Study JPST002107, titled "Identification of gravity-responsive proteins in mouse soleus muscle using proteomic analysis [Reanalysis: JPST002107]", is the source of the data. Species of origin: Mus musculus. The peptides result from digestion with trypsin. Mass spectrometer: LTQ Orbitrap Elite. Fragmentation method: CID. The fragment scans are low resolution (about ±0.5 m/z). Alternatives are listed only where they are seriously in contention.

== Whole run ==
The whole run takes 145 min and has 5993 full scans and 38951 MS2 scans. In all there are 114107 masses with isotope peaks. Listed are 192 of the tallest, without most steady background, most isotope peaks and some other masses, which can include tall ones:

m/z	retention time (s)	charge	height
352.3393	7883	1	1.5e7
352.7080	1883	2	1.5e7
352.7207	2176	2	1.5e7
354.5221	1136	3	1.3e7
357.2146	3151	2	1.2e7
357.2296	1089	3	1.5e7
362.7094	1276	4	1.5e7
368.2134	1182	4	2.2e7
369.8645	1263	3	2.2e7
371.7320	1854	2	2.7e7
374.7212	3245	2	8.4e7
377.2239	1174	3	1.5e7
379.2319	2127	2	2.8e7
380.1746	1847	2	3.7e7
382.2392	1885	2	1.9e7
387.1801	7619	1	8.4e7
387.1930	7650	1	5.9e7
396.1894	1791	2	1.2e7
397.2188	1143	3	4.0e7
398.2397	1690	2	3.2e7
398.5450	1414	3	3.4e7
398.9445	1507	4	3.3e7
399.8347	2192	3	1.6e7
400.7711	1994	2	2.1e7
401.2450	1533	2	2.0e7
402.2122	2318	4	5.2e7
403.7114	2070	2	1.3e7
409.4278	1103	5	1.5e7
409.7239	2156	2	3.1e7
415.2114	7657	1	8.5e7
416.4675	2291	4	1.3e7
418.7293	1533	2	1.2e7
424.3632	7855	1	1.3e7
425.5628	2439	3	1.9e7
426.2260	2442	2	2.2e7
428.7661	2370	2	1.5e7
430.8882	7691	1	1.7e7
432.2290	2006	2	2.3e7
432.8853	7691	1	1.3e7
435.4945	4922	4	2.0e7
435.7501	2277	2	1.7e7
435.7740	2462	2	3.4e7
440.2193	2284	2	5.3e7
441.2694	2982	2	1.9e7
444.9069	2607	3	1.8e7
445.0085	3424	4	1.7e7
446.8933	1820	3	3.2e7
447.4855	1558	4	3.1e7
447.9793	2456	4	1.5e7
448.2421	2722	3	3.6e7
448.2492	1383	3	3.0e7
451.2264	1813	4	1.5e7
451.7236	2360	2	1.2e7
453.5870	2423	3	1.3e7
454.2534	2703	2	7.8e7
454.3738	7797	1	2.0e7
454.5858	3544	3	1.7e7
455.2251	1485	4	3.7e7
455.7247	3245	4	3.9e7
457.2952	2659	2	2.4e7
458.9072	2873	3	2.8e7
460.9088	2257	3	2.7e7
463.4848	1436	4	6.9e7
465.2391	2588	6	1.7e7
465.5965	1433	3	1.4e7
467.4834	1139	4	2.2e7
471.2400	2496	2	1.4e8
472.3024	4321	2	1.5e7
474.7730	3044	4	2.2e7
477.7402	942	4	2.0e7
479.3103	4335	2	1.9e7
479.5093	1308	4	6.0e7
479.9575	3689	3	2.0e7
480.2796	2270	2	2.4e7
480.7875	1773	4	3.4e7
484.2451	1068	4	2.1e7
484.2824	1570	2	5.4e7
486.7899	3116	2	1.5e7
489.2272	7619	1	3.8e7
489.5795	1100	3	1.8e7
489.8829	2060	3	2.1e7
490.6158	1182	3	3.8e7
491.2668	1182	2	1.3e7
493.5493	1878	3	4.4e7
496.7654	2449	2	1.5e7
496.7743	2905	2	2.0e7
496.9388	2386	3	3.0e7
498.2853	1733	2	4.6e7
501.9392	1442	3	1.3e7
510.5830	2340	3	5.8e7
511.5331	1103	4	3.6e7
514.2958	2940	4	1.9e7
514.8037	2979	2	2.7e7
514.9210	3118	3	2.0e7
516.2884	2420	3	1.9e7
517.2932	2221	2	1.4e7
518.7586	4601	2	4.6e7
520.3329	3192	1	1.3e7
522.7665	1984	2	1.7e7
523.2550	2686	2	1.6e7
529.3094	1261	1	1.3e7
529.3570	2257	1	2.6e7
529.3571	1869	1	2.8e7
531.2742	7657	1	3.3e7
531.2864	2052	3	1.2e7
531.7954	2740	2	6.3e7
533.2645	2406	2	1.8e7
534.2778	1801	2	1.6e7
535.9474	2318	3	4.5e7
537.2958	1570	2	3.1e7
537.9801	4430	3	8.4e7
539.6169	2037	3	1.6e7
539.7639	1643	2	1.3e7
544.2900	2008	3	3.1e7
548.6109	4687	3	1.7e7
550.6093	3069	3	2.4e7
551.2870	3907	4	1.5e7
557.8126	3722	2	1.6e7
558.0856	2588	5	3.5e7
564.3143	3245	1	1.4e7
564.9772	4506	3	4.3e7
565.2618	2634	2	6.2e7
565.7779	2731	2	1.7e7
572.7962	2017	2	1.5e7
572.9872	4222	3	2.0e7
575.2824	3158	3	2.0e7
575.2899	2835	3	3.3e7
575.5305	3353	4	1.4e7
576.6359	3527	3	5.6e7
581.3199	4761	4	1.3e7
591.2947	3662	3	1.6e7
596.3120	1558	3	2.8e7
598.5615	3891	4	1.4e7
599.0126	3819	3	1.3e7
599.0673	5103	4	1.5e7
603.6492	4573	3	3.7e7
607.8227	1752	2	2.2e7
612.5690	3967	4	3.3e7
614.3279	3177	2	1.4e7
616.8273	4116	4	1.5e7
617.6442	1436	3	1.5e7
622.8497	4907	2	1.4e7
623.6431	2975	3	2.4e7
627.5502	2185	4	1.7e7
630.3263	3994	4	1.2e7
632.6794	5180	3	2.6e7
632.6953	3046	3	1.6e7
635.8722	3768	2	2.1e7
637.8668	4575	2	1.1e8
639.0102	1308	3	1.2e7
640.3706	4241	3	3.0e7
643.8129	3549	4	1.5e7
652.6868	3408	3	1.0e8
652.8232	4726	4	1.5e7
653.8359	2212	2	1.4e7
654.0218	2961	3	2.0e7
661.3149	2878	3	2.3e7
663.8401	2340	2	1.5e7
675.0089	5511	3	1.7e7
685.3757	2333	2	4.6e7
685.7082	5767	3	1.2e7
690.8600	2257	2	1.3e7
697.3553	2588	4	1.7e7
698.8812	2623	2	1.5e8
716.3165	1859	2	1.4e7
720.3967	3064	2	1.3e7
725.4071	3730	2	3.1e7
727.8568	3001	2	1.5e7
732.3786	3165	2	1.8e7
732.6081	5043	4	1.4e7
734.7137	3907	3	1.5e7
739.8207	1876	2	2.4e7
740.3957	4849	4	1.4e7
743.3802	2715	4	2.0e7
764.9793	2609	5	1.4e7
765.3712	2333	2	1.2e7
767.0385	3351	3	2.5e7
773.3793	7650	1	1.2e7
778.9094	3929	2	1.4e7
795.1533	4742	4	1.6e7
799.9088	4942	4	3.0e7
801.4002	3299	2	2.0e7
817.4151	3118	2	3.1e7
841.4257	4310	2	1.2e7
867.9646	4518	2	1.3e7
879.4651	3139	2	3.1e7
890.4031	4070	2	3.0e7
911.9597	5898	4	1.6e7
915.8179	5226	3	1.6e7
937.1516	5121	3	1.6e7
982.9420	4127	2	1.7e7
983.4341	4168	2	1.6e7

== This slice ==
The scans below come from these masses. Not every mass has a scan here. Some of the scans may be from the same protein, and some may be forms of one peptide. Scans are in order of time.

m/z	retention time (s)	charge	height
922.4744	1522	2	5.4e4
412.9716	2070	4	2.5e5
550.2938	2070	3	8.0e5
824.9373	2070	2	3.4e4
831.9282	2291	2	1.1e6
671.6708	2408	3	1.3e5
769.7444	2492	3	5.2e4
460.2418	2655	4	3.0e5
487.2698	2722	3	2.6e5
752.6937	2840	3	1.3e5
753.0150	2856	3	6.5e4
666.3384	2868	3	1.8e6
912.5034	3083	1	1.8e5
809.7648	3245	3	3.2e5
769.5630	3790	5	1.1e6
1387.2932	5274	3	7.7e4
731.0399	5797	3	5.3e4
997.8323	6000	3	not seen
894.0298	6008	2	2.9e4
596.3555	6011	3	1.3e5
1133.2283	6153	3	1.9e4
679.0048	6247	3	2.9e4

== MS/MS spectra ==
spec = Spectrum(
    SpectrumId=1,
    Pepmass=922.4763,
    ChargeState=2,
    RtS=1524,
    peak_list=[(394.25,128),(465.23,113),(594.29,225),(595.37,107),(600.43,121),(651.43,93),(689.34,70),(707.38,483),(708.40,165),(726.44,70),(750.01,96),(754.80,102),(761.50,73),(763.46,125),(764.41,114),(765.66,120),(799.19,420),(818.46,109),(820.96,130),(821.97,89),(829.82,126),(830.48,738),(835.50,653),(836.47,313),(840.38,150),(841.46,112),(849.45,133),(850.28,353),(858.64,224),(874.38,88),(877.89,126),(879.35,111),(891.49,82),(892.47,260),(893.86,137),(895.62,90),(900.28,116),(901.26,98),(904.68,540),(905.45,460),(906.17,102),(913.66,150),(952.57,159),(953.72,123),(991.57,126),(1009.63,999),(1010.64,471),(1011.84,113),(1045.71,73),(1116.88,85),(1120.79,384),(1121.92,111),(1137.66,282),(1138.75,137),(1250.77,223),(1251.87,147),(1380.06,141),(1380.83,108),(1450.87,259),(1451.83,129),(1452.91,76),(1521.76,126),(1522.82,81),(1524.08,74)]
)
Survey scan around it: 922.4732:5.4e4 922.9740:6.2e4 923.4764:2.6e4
Peak assignments: 600.43 y(5), 1009.63 y(9), 1137.66 y(10), 1250.77 y(11), 1450.87 y(13), 1521.76 y(14), 761.50 y(14)++, 394.25 b(4), 465.23 b(5), 594.29 b(6), 707.38 b(7), 835.50 b(8), 1045.71 b(10), 763.46 b(14)++, 799.19 b(15)++, 849.45 b(16)++, 991.57 y(9)-H2O, 689.34 b(7)-H2O, 818.46 b(8)-NH3, 913.66 precursor-H2O++, 595.37 b(6) iso1, 708.40 b(7) iso1, 836.47 b(8) iso1, 1010.64 y(9) iso1, 1138.75 y(10) iso1, 1251.87 y(11) iso1, 1451.83 y(13) iso1, 1522.82 y(14) iso1
Candidate: GQHAAEIQPLAQSH[+57.0215]ATK (confidence 70%)
From: Myoglobin (Mb, P04247), if the peptide is right

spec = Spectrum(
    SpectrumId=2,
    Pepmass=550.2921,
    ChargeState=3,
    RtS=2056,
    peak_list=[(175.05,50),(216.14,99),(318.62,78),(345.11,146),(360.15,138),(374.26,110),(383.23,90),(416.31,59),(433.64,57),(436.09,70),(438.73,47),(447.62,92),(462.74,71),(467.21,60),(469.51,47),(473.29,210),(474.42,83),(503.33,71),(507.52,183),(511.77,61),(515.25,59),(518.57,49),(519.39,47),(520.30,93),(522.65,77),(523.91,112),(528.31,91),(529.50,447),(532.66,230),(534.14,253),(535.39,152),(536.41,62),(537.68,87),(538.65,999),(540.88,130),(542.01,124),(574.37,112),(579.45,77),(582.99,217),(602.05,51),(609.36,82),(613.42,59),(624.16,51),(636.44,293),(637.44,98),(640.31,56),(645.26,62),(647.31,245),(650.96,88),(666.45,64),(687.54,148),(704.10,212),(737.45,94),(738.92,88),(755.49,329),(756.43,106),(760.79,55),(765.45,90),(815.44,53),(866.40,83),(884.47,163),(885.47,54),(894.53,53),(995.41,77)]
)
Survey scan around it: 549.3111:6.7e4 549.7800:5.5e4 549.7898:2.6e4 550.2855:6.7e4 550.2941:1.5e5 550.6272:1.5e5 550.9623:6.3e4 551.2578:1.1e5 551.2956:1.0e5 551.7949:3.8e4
Peak assignments: 175.05 y(1), 360.15 y(2), 473.29 y(3), 636.44 y(4), 765.45 y(5), 894.53 y(6), 447.62 y(6)++, 511.77 y(7)++, 582.99 y(9)++, 647.31 y(10)++, 755.49 b(7), 884.47 b(8), 645.26 b(11)++, 467.21 b(4)-H2O, 609.36 b(6)-H2O, 216.14 a(2), 528.31 a(5), 507.52 b(9)++ or y(12)+++, 538.65 y(8)-H2O++ or y(8)-NH3++, 474.42 y(3) iso1, 637.44 y(4) iso1, 756.43 b(7) iso1, 885.47 b(8) iso1
Candidate: ENLKAAQEEYIK[+57.0215]R (confidence 90%)
From: Fructose-bisphosphate aldolase A (Aldoa, P05064)

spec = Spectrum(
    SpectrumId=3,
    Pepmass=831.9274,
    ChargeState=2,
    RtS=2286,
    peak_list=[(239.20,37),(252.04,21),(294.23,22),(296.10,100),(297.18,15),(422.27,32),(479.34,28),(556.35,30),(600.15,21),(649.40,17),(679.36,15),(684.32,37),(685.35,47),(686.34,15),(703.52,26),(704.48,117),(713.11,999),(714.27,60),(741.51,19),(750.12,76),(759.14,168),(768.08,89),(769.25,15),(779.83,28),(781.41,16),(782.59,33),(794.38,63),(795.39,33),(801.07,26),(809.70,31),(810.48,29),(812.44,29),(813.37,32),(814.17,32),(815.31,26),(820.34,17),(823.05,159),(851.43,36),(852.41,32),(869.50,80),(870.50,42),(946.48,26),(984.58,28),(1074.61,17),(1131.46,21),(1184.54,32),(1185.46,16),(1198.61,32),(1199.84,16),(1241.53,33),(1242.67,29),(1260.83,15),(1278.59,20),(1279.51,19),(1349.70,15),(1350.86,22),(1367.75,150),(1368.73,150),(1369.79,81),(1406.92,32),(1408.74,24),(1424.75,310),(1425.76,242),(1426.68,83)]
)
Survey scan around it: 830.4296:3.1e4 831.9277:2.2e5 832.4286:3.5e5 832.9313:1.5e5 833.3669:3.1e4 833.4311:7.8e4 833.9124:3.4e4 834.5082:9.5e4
Peak assignments: 294.23 y(2), 422.27 y(3), 684.32 y(5), 869.50 y(6), 984.58 y(7), 1198.61 y(9), 1424.75 y(11), 713.11 y(11)++, 239.20 b(2), 679.36 b(6), 794.38 b(7), 1241.53 b(10), 759.14 b(12)++, 851.43 y(6)-H2O, 823.05 precursor-H2O++, 795.39 b(7) iso1, 870.50 y(6) iso1, 1242.67 b(10) iso1, 1425.76 y(11) iso1
Candidate: THPETLDK[+57.0215]FDKFK (confidence 35%); or THPETLDKFDK[+57.0215]FK (confidence 30%); or THPETLDKFD[+57.0215]KFK (confidence 10%)
The doubt is over which residue is modified.
From: Myoglobin (Mb, P04247), if the peptide is right

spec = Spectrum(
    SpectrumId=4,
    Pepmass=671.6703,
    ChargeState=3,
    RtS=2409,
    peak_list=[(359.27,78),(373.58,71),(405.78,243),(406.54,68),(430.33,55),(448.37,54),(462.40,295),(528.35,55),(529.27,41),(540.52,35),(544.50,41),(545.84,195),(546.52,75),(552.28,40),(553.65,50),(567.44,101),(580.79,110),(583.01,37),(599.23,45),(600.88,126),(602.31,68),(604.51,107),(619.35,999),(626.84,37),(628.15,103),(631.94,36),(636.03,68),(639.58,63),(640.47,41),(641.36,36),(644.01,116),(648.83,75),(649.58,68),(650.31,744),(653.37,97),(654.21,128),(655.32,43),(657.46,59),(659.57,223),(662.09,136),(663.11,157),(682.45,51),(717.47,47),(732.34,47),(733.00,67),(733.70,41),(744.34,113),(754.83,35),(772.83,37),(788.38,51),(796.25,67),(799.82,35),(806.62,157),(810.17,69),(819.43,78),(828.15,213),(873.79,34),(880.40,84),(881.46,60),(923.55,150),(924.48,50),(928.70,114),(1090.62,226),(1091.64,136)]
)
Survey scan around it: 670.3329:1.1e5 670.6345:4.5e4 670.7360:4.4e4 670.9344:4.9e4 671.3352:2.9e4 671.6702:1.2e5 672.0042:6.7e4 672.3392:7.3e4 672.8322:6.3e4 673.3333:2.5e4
Peak assignments: 717.47 y(6), 880.40 y(7), 1090.62 y(9), 545.84 y(9)++, 682.45 b(5), 405.78 b(6)++, 923.55 b(7), 462.40 b(7)++, 567.44 b(9)++, 828.15 b(13)++, 528.35 b(4)-NH3, 881.46 y(7) iso1, 924.48 b(7) iso1, 1091.64 y(9) iso1
Candidate: RQLM[+15.9949]HQLPIYDQDPSR (confidence 98%)
From: LIM and cysteine-rich domains protein 1 (Lmcd1, Q8VEE1)

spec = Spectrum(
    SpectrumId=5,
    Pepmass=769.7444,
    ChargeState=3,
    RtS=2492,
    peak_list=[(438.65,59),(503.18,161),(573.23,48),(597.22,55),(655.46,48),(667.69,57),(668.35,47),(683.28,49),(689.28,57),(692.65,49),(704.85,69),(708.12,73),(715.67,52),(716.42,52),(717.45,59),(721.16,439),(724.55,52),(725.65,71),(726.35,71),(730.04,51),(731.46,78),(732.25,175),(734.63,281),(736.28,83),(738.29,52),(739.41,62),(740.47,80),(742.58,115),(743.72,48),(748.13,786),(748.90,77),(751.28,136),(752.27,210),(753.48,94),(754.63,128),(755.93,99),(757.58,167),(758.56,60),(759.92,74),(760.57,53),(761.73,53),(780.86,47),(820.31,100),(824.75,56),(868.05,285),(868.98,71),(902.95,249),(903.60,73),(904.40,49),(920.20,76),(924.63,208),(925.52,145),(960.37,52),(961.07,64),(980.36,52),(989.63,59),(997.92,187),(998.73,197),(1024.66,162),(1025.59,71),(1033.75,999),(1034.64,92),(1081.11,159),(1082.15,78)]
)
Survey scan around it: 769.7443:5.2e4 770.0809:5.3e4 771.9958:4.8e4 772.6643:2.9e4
Peak assignments: 503.18 y(5), 868.05 y(16)++, 924.63 y(17)++, 997.92 y(18)++, 1033.75 y(19)++, 740.47 b(13)++, 902.95 b(16)++, 1081.11 b(20)++, 721.16 b(20)+++, 1024.66 y(19)-H2O++, 732.25 y(13)++ or y(20)+++
Candidate: IKAFLSSPEHVNRPIN[+0.9840]GNGKQ (confidence 90%)
From: Glutathione S-transferase P 1 (Gstp1, P19157) (or a close relative)

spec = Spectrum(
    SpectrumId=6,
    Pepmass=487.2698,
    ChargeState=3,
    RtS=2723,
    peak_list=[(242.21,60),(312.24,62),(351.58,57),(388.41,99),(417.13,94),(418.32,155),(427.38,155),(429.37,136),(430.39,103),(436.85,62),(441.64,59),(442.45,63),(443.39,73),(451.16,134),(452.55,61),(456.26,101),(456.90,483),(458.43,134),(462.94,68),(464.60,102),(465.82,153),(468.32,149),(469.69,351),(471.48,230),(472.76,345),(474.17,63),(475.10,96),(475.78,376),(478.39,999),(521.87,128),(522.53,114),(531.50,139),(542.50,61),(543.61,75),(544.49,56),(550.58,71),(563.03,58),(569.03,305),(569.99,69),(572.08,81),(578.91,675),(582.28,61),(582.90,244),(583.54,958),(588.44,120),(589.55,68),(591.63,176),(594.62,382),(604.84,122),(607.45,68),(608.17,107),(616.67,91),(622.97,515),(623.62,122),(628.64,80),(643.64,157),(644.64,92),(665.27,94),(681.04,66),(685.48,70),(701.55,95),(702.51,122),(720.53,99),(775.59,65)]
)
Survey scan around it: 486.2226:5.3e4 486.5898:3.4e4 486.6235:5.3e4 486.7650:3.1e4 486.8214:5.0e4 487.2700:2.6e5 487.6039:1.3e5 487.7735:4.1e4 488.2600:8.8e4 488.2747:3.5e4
Peak assignments: 475.10 y(3), 588.44 y(4), 701.55 y(5), 417.13 y(6)++, 521.87 y(8)++, 622.97 y(10)++, 418.32 b(4), 436.85 b(8)++, 643.64 b(11)++
Candidate: SKSDPIMLLK[+57.0215]DR (confidence 30%); or [+57.0215]-SKSDPIMLLKDR (confidence 15%); or SK[+57.0215]SDPIMLLKDR (confidence 10%); or SKSDPIMLLKD[+57.0215]R (confidence 5%)
The doubt is over which residue is modified.
From: Pyruvate dehydrogenase E1 component subunit alpha, somatic form, mitochondrial (Pdha1, P35486), if the peptide is right

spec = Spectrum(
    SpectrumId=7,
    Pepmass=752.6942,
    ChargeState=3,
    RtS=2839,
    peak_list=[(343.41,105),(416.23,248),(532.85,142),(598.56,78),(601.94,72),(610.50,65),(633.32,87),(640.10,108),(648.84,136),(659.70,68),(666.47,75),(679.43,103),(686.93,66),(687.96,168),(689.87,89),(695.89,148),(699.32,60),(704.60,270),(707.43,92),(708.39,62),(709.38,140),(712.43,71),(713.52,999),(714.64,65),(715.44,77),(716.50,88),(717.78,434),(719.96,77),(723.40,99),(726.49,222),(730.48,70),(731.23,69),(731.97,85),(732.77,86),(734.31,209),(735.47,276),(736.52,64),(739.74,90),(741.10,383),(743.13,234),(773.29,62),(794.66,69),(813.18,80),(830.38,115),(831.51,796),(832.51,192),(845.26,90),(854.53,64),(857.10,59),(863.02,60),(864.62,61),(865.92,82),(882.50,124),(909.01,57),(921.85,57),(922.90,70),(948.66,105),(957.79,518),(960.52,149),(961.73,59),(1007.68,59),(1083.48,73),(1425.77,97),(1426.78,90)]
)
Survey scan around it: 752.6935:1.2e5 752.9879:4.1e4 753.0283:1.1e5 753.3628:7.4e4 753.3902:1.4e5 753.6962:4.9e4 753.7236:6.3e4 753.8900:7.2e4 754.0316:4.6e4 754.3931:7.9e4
Peak assignments: 633.32 y(5), 734.31 y(6), 831.51 y(7), 416.23 y(7)++, 960.52 y(8), 601.94 y(11)++, 687.96 y(13)++, 909.01 y(19)++, 957.79 y(20)++, 712.43 b(8), 882.50 b(10), 648.84 b(15)++, 1425.77 b(16), 713.52 b(16)++, 863.02 b(19)++, 716.50 y(6)-H2O, 735.47 y(14)-H2O++, 640.10 b(15)-H2O++, 704.60 b(16)-H2O++, 948.66 b(21)++ or y(20)-H2O++, 832.51 y(7) iso1, 1426.78 b(16) iso1
Candidate: DKVPSAGGGIGDGGQEPTTGNWR (confidence 99%)
From: a variant or close relative of Dynamin-1-like protein (Dnm1l, Q8K1M6)

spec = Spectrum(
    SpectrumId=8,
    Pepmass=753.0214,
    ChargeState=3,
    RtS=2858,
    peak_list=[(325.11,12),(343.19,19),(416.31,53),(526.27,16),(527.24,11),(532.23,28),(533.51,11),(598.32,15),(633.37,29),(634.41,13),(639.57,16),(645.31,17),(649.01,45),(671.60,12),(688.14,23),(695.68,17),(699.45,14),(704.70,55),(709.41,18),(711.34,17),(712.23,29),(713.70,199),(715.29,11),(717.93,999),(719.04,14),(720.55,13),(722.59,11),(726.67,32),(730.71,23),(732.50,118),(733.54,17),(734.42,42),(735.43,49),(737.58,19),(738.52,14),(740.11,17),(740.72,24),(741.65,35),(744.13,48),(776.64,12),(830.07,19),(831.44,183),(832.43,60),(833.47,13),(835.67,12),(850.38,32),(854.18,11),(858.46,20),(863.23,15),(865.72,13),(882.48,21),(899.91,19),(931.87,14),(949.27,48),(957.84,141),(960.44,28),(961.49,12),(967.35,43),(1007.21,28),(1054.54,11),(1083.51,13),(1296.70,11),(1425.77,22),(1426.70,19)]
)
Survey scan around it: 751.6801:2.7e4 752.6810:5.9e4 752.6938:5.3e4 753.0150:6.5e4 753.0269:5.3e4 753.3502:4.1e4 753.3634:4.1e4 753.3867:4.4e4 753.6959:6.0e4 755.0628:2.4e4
Against scan 7, the neutral mass is about 0.98 Da heavier. Recurring here: scan 7's b(10), b(16)++, y(5), y(6), y(7), y(7)++, y(8) and y(20)++.
Peak assignments: 532.23 y(4), 633.37 y(5), 734.42 y(6), 831.44 y(7), 416.31 y(7)++, 960.44 y(8), 957.84 y(20)++, 712.23 b(8), 882.48 b(10), 1054.54 b(12), 713.70 b(16)++, 634.41 y(5) iso1, 832.43 y(7) iso1, 961.49 y(8) iso1
Candidate: DKVPSAGGGIGDGGQ[+0.9840]EPTTGNWR (confidence 60%); or DKVPSAGGGIGDGGQEPTTGN[+0.9840]WR (confidence 10%)
The doubt is over which residue is modified.
From: a variant or close relative of Dynamin-1-like protein (Dnm1l, Q8K1M6), if the peptide is right

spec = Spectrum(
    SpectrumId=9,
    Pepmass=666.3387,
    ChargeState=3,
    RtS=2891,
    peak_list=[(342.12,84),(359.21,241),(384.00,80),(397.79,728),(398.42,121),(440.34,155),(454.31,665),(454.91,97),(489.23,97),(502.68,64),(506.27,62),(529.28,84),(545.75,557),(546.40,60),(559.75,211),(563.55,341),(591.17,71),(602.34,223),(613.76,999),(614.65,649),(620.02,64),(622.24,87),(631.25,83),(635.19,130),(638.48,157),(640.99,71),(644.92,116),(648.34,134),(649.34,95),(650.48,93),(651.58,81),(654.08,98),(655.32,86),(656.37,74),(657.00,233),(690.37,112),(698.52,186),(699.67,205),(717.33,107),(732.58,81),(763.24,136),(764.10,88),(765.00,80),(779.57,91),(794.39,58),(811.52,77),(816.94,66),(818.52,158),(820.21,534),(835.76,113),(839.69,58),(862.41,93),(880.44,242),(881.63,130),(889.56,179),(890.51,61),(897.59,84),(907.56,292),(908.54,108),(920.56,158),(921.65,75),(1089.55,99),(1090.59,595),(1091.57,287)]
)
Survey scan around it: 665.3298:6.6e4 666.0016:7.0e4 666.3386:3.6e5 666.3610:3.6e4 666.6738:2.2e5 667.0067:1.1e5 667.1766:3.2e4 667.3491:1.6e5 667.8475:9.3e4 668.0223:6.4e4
Compared with scan 4, the neutral mass is about 15.99 Da lighter. Shared peaks include that scan's y(6), y(7), y(9) and y(9)++. Moved by the same mass, divided by the ion's charge: scan 4's b(6)++ to 397.79, b(7) to 907.56, b(7)++ to 454.31, b(13)++ to 820.21.
Peak assignments: 359.21 y(3), 602.34 y(5), 717.33 y(6), 880.44 y(7), 1090.59 y(9), 545.75 y(9)++, 529.28 b(4), 794.39 b(6), 397.79 b(6)++, 907.56 b(7), 454.31 b(7)++, 640.99 b(10)++, 698.52 b(11)++, 820.21 b(13)++, 862.41 y(7)-H2O, 648.34 b(5)-H2O, 889.56 b(7)-H2O, 881.63 y(7) iso1, 908.54 b(7) iso1, 1091.57 y(9) iso1
Candidate: RQLMHQLPIYDQDPSR (confidence 99%)
From: LIM and cysteine-rich domains protein 1 (Lmcd1, Q8VEE1)

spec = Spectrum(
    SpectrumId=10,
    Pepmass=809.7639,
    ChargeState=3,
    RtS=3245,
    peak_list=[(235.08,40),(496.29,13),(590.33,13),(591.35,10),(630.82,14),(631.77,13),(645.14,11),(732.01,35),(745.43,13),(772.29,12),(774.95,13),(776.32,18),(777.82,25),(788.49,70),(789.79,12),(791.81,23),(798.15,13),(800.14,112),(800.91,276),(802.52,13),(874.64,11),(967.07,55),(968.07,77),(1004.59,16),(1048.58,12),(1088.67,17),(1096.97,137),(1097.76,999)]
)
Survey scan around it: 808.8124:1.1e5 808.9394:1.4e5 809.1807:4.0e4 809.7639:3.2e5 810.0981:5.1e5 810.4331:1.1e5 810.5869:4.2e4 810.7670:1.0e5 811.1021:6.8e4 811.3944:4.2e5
Peak assignments: 1096.97 y(19)++, 732.01 y(19)+++, 777.82 y(20)+++, 235.08 b(2), 800.14 b(14)-H2O++
Candidate: PHPYPALTPEQKKELSDIAHR (confidence 90%)
From: Fructose-bisphosphate aldolase A (Aldoa, P05064)

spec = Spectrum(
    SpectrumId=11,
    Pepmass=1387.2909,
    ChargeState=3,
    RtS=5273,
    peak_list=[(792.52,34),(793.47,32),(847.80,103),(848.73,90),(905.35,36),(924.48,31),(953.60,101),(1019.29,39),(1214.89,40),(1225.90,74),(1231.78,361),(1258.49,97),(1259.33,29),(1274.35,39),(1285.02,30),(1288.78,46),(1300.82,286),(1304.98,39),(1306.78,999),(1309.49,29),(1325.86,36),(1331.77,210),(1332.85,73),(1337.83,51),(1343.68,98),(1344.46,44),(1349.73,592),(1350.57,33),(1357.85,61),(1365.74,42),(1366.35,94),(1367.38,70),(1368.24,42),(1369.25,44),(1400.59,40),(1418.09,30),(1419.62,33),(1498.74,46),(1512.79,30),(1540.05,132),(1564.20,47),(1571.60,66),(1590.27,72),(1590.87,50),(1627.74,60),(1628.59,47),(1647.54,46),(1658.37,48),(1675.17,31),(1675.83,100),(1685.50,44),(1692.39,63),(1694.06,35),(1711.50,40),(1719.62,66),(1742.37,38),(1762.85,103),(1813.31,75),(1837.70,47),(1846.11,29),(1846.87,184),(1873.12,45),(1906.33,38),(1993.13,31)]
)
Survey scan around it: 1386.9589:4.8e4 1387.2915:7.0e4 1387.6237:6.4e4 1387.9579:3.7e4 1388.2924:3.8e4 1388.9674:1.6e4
Peak assignments: 792.52 y(6), 1694.06 y(14), 847.80 y(14)++, 1258.49 y(21)++, 1331.77 y(22)++, 1540.05 y(26)++, 1590.27 y(27)++, 1675.17 y(29)++, 1349.73 y(36)+++, 1498.74 b(15), 1571.60 b(29)++, 1309.49 b(13)-NH3, 1627.74 b(16)-H2O, 953.60 y(16)++ or a(10), 1343.68 y(36)-H2O+++ or y(36)-NH3+++, 1628.59 b(16)-H2O iso1
Candidate: [+43.0058]-AEPQPASSGLTDETAFSC[+57.0215]C[+57.0215]SDPDPSTKDFLLQQTM[+15.9949]LR (confidence 30%)
From: Lactoylglutathione lyase (Glo1, Q9CPU0), if the peptide is right

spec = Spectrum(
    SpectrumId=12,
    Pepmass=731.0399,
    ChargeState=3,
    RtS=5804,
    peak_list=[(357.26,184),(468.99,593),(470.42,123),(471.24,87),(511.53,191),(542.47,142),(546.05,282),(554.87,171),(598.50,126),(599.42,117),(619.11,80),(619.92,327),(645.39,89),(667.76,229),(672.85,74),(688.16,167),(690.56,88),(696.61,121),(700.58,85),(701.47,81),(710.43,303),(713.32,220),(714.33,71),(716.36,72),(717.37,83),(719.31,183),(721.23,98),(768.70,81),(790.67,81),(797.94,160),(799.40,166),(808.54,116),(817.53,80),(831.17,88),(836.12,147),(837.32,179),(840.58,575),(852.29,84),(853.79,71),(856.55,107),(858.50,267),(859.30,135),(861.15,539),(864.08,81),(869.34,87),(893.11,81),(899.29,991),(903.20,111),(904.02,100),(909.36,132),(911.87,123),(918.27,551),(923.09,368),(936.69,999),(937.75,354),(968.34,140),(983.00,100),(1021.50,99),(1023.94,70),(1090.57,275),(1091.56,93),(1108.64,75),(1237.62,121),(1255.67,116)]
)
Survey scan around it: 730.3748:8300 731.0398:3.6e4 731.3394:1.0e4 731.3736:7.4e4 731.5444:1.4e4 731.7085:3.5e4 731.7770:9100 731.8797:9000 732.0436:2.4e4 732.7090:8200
Peak assignments: 357.26 y(3), 470.42 y(4), 598.50 y(5), 936.69 y(8), 468.99 y(8)++, 542.47 y(9)++, 768.70 y(13)++, 861.15 y(15)++, 858.50 b(8), 1021.50 b(9), 511.53 b(9)++, 1108.64 b(10), 554.87 b(10)++, 1255.67 b(11), 918.27 b(16)++, 710.43 b(7)-NH3, 1090.57 b(10)-H2O, 1237.62 b(11)-H2O, 667.76 y(11)++ or b(12)-H2O++, 859.30 b(8) iso1, 937.75 y(8) iso1, 1091.56 b(10)-H2O iso1
Candidate: C[+57.0215]NPVQGAMYSFPQIQLPLK (confidence 99%)
From: Alanine aminotransferase 1 (Gpt, Q8QZR5)

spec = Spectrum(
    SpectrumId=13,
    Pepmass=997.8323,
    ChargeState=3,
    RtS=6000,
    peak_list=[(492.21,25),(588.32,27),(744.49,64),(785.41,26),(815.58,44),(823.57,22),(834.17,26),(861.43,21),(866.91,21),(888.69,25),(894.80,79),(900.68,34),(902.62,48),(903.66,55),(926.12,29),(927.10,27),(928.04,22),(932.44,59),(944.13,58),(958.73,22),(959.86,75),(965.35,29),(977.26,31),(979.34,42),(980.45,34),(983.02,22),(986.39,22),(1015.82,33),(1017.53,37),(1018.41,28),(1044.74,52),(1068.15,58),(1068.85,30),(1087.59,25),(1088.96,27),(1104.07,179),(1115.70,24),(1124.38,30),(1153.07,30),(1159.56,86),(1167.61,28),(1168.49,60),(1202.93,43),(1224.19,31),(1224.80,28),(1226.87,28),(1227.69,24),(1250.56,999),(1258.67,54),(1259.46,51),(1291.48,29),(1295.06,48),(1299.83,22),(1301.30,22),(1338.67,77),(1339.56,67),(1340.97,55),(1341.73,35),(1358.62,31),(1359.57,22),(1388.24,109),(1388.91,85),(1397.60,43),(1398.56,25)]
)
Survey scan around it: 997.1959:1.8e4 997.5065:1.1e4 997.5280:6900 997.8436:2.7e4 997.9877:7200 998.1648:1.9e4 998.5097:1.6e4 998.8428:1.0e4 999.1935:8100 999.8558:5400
Peak assignments: 588.32 y(5), 744.49 y(7), 902.62 y(9), 1258.67 y(12), 900.68 y(17)++, 944.13 y(18)++, 1068.15 y(20)++, 1167.61 y(22)++, 1224.19 y(23)++, 1388.24 y(26)++, 1159.56 y(22)-NH3++, 1087.59 b(10)-H2O, 1250.56 b(24)-H2O++ or b(24)-NH3++
Candidate: SQ[+0.9840]VNDLQATFSGIHSFQDLSAGVLAQTR (confidence 60%); or SQVN[+0.9840]DLQATFSGIHSFQDLSAGVLAQTR (confidence 25%)
The doubt is over which residue is modified.
From: Perilipin-3 (Plin3, Q9DBG5)

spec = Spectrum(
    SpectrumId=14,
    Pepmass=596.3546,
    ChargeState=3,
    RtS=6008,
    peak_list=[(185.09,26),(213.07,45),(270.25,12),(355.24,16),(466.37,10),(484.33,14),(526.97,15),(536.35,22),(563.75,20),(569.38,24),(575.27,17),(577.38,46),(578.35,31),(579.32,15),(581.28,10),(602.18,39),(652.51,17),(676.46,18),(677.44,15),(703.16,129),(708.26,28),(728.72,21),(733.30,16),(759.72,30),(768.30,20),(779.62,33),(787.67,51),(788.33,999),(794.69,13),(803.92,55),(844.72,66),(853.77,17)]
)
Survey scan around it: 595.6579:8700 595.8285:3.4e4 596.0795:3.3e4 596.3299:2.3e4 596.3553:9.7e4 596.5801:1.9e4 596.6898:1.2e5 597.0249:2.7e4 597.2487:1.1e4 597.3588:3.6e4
Peak assignments: 708.26 y(6), 703.16 y(12)++, 759.72 y(13)++, 788.33 y(14)++, 844.72 y(15)++, 213.07 b(2), 185.09 a(2), 569.38 a(6)
Candidate: VLGLTLLQKLDFPAMK (confidence 90%)
From: Lactoylglutathione lyase (Glo1, Q9CPU0)

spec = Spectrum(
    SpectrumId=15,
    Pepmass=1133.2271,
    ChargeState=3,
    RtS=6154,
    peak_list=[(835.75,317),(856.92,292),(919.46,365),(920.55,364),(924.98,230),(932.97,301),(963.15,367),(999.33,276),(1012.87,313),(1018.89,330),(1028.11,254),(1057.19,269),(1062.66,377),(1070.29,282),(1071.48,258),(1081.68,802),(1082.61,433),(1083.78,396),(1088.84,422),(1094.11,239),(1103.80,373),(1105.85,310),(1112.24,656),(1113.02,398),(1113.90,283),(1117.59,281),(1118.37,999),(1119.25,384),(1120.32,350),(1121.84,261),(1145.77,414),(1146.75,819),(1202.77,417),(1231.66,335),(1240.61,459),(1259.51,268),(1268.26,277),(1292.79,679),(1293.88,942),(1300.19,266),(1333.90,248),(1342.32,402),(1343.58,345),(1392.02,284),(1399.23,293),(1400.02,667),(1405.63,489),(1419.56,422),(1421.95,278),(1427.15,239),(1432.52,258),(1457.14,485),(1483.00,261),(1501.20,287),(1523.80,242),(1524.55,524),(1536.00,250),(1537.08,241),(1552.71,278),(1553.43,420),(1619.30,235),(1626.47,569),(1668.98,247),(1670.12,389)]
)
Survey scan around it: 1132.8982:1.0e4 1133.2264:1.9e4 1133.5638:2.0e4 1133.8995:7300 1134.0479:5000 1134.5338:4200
Peak assignments: 919.46 y(8), 1145.77 y(10), 1292.79 y(11), 1421.95 y(12), 1028.11 y(18)++, 1293.88 y(22)++, 1342.32 y(23)++, 1268.26 b(23)++, 1552.71 b(28)++
Candidate: SEEALALPRDFLLGAYQTEFPEGPTEQLM[+15.9949]K as its M+1 isotope (confidence 15%); or SEEALALPRDFLLGAYQTEFPEGPTEQ[+0.9840]LM[+15.9949]K (confidence 10%); or SEEALALPRDFLLGAYQ[+0.9840]TEFPEGPTEQLM[+15.9949]K (confidence 5%)
From: Bifunctional epoxide hydrolase 2 (Ephx2, P34914), if the peptide is right

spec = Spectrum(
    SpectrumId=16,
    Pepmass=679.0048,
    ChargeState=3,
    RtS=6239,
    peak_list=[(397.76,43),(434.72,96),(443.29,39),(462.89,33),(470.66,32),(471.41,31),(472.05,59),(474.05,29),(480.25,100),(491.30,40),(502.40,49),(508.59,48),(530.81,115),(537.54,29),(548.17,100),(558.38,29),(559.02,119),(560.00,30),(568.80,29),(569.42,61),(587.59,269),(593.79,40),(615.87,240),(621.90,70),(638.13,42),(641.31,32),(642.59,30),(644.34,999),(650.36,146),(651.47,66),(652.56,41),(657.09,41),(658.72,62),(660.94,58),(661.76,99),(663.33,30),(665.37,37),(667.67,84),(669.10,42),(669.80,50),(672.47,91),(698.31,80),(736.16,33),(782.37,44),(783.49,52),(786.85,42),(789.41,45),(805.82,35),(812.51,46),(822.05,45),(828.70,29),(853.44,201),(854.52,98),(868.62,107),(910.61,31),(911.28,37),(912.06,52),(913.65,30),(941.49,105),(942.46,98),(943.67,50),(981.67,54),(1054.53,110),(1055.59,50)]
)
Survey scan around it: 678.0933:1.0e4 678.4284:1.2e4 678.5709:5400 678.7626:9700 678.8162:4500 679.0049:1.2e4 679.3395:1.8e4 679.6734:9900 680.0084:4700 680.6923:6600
Peak assignments: 782.37 y(6), 853.44 y(7), 491.30 y(8)++, 548.17 y(9)++, 783.49 y(13)++, 868.62 y(15)++, 569.42 b(5), 698.31 b(6), 812.51 b(7), 941.49 b(8), 1054.53 b(9), 822.05 b(14)++, 854.52 y(7) iso1, 1055.59 b(9) iso1
Candidate: C[+39.9949]RGLVENELKAMEEFVK (confidence 70%)
From: LIM and cysteine-rich domains protein 1 (Lmcd1, Q8VEE1), if the peptide is right

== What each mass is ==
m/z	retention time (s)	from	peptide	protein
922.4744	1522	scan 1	GQHAAEIQPLAQSH[+57.0215]ATK (uncertain)	Mb, if the peptide is right
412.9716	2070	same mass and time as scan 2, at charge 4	ENLKAAQEEYIK[+57.0215]R	Aldoa
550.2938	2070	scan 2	ENLKAAQEEYIK[+57.0215]R	Aldoa
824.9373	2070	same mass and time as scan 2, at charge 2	ENLKAAQEEYIK[+57.0215]R	Aldoa
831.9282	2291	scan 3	THPETLDK[+57.0215]FDKFK (only a guess)	Mb, if the peptide is right
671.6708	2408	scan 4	RQLM[+15.9949]HQLPIYDQDPSR	Lmcd1
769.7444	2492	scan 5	IKAFLSSPEHVNRPIN[+0.9840]GNGKQ	Gstp1 (or a close relative)
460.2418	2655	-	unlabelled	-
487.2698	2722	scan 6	SKSDPIMLLK[+57.0215]DR (only a guess)	Pdha1, if the peptide is right
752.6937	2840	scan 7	DKVPSAGGGIGDGGQEPTTGNWR	a variant or close relative of Dnm1l
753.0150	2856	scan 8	DKVPSAGGGIGDGGQ[+0.9840]EPTTGNWR (uncertain)	a variant or close relative of Dnm1l, if the peptide is right
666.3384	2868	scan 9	RQLMHQLPIYDQDPSR	Lmcd1
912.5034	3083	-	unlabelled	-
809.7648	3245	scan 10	PHPYPALTPEQKKELSDIAHR	Aldoa
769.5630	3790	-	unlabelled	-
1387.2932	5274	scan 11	[+43.0058]-AEPQPASSGLTDETAFSC[+57.0215]C[+57.0215]SDPDPSTKDFLLQQTM[+15.9949]LR (only a guess)	Glo1, if the peptide is right
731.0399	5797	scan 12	C[+57.0215]NPVQGAMYSFPQIQLPLK	Gpt
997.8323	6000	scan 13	SQ[+0.9840]VNDLQATFSGIHSFQDLSAGVLAQTR (site uncertain)	Plin3
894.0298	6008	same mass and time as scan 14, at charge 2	VLGLTLLQKLDFPAMK	Glo1
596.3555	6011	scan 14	VLGLTLLQKLDFPAMK	Glo1
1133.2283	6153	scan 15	SEEALALPRDFLLGAYQTEFPEGPTEQLM[+15.9949]K as its M+1 isotope (only a guess)	Ephx2, if the peptide is right
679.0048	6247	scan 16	C[+39.9949]RGLVENELKAMEEFVK (uncertain)	Lmcd1, if the peptide is right

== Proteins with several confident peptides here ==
- Scans 2 and 10: 2 peptides of Fructose-bisphosphate aldolase A (Aldoa, P05064). These scans cover residues 2-22 and 319-331 of its 364 residues.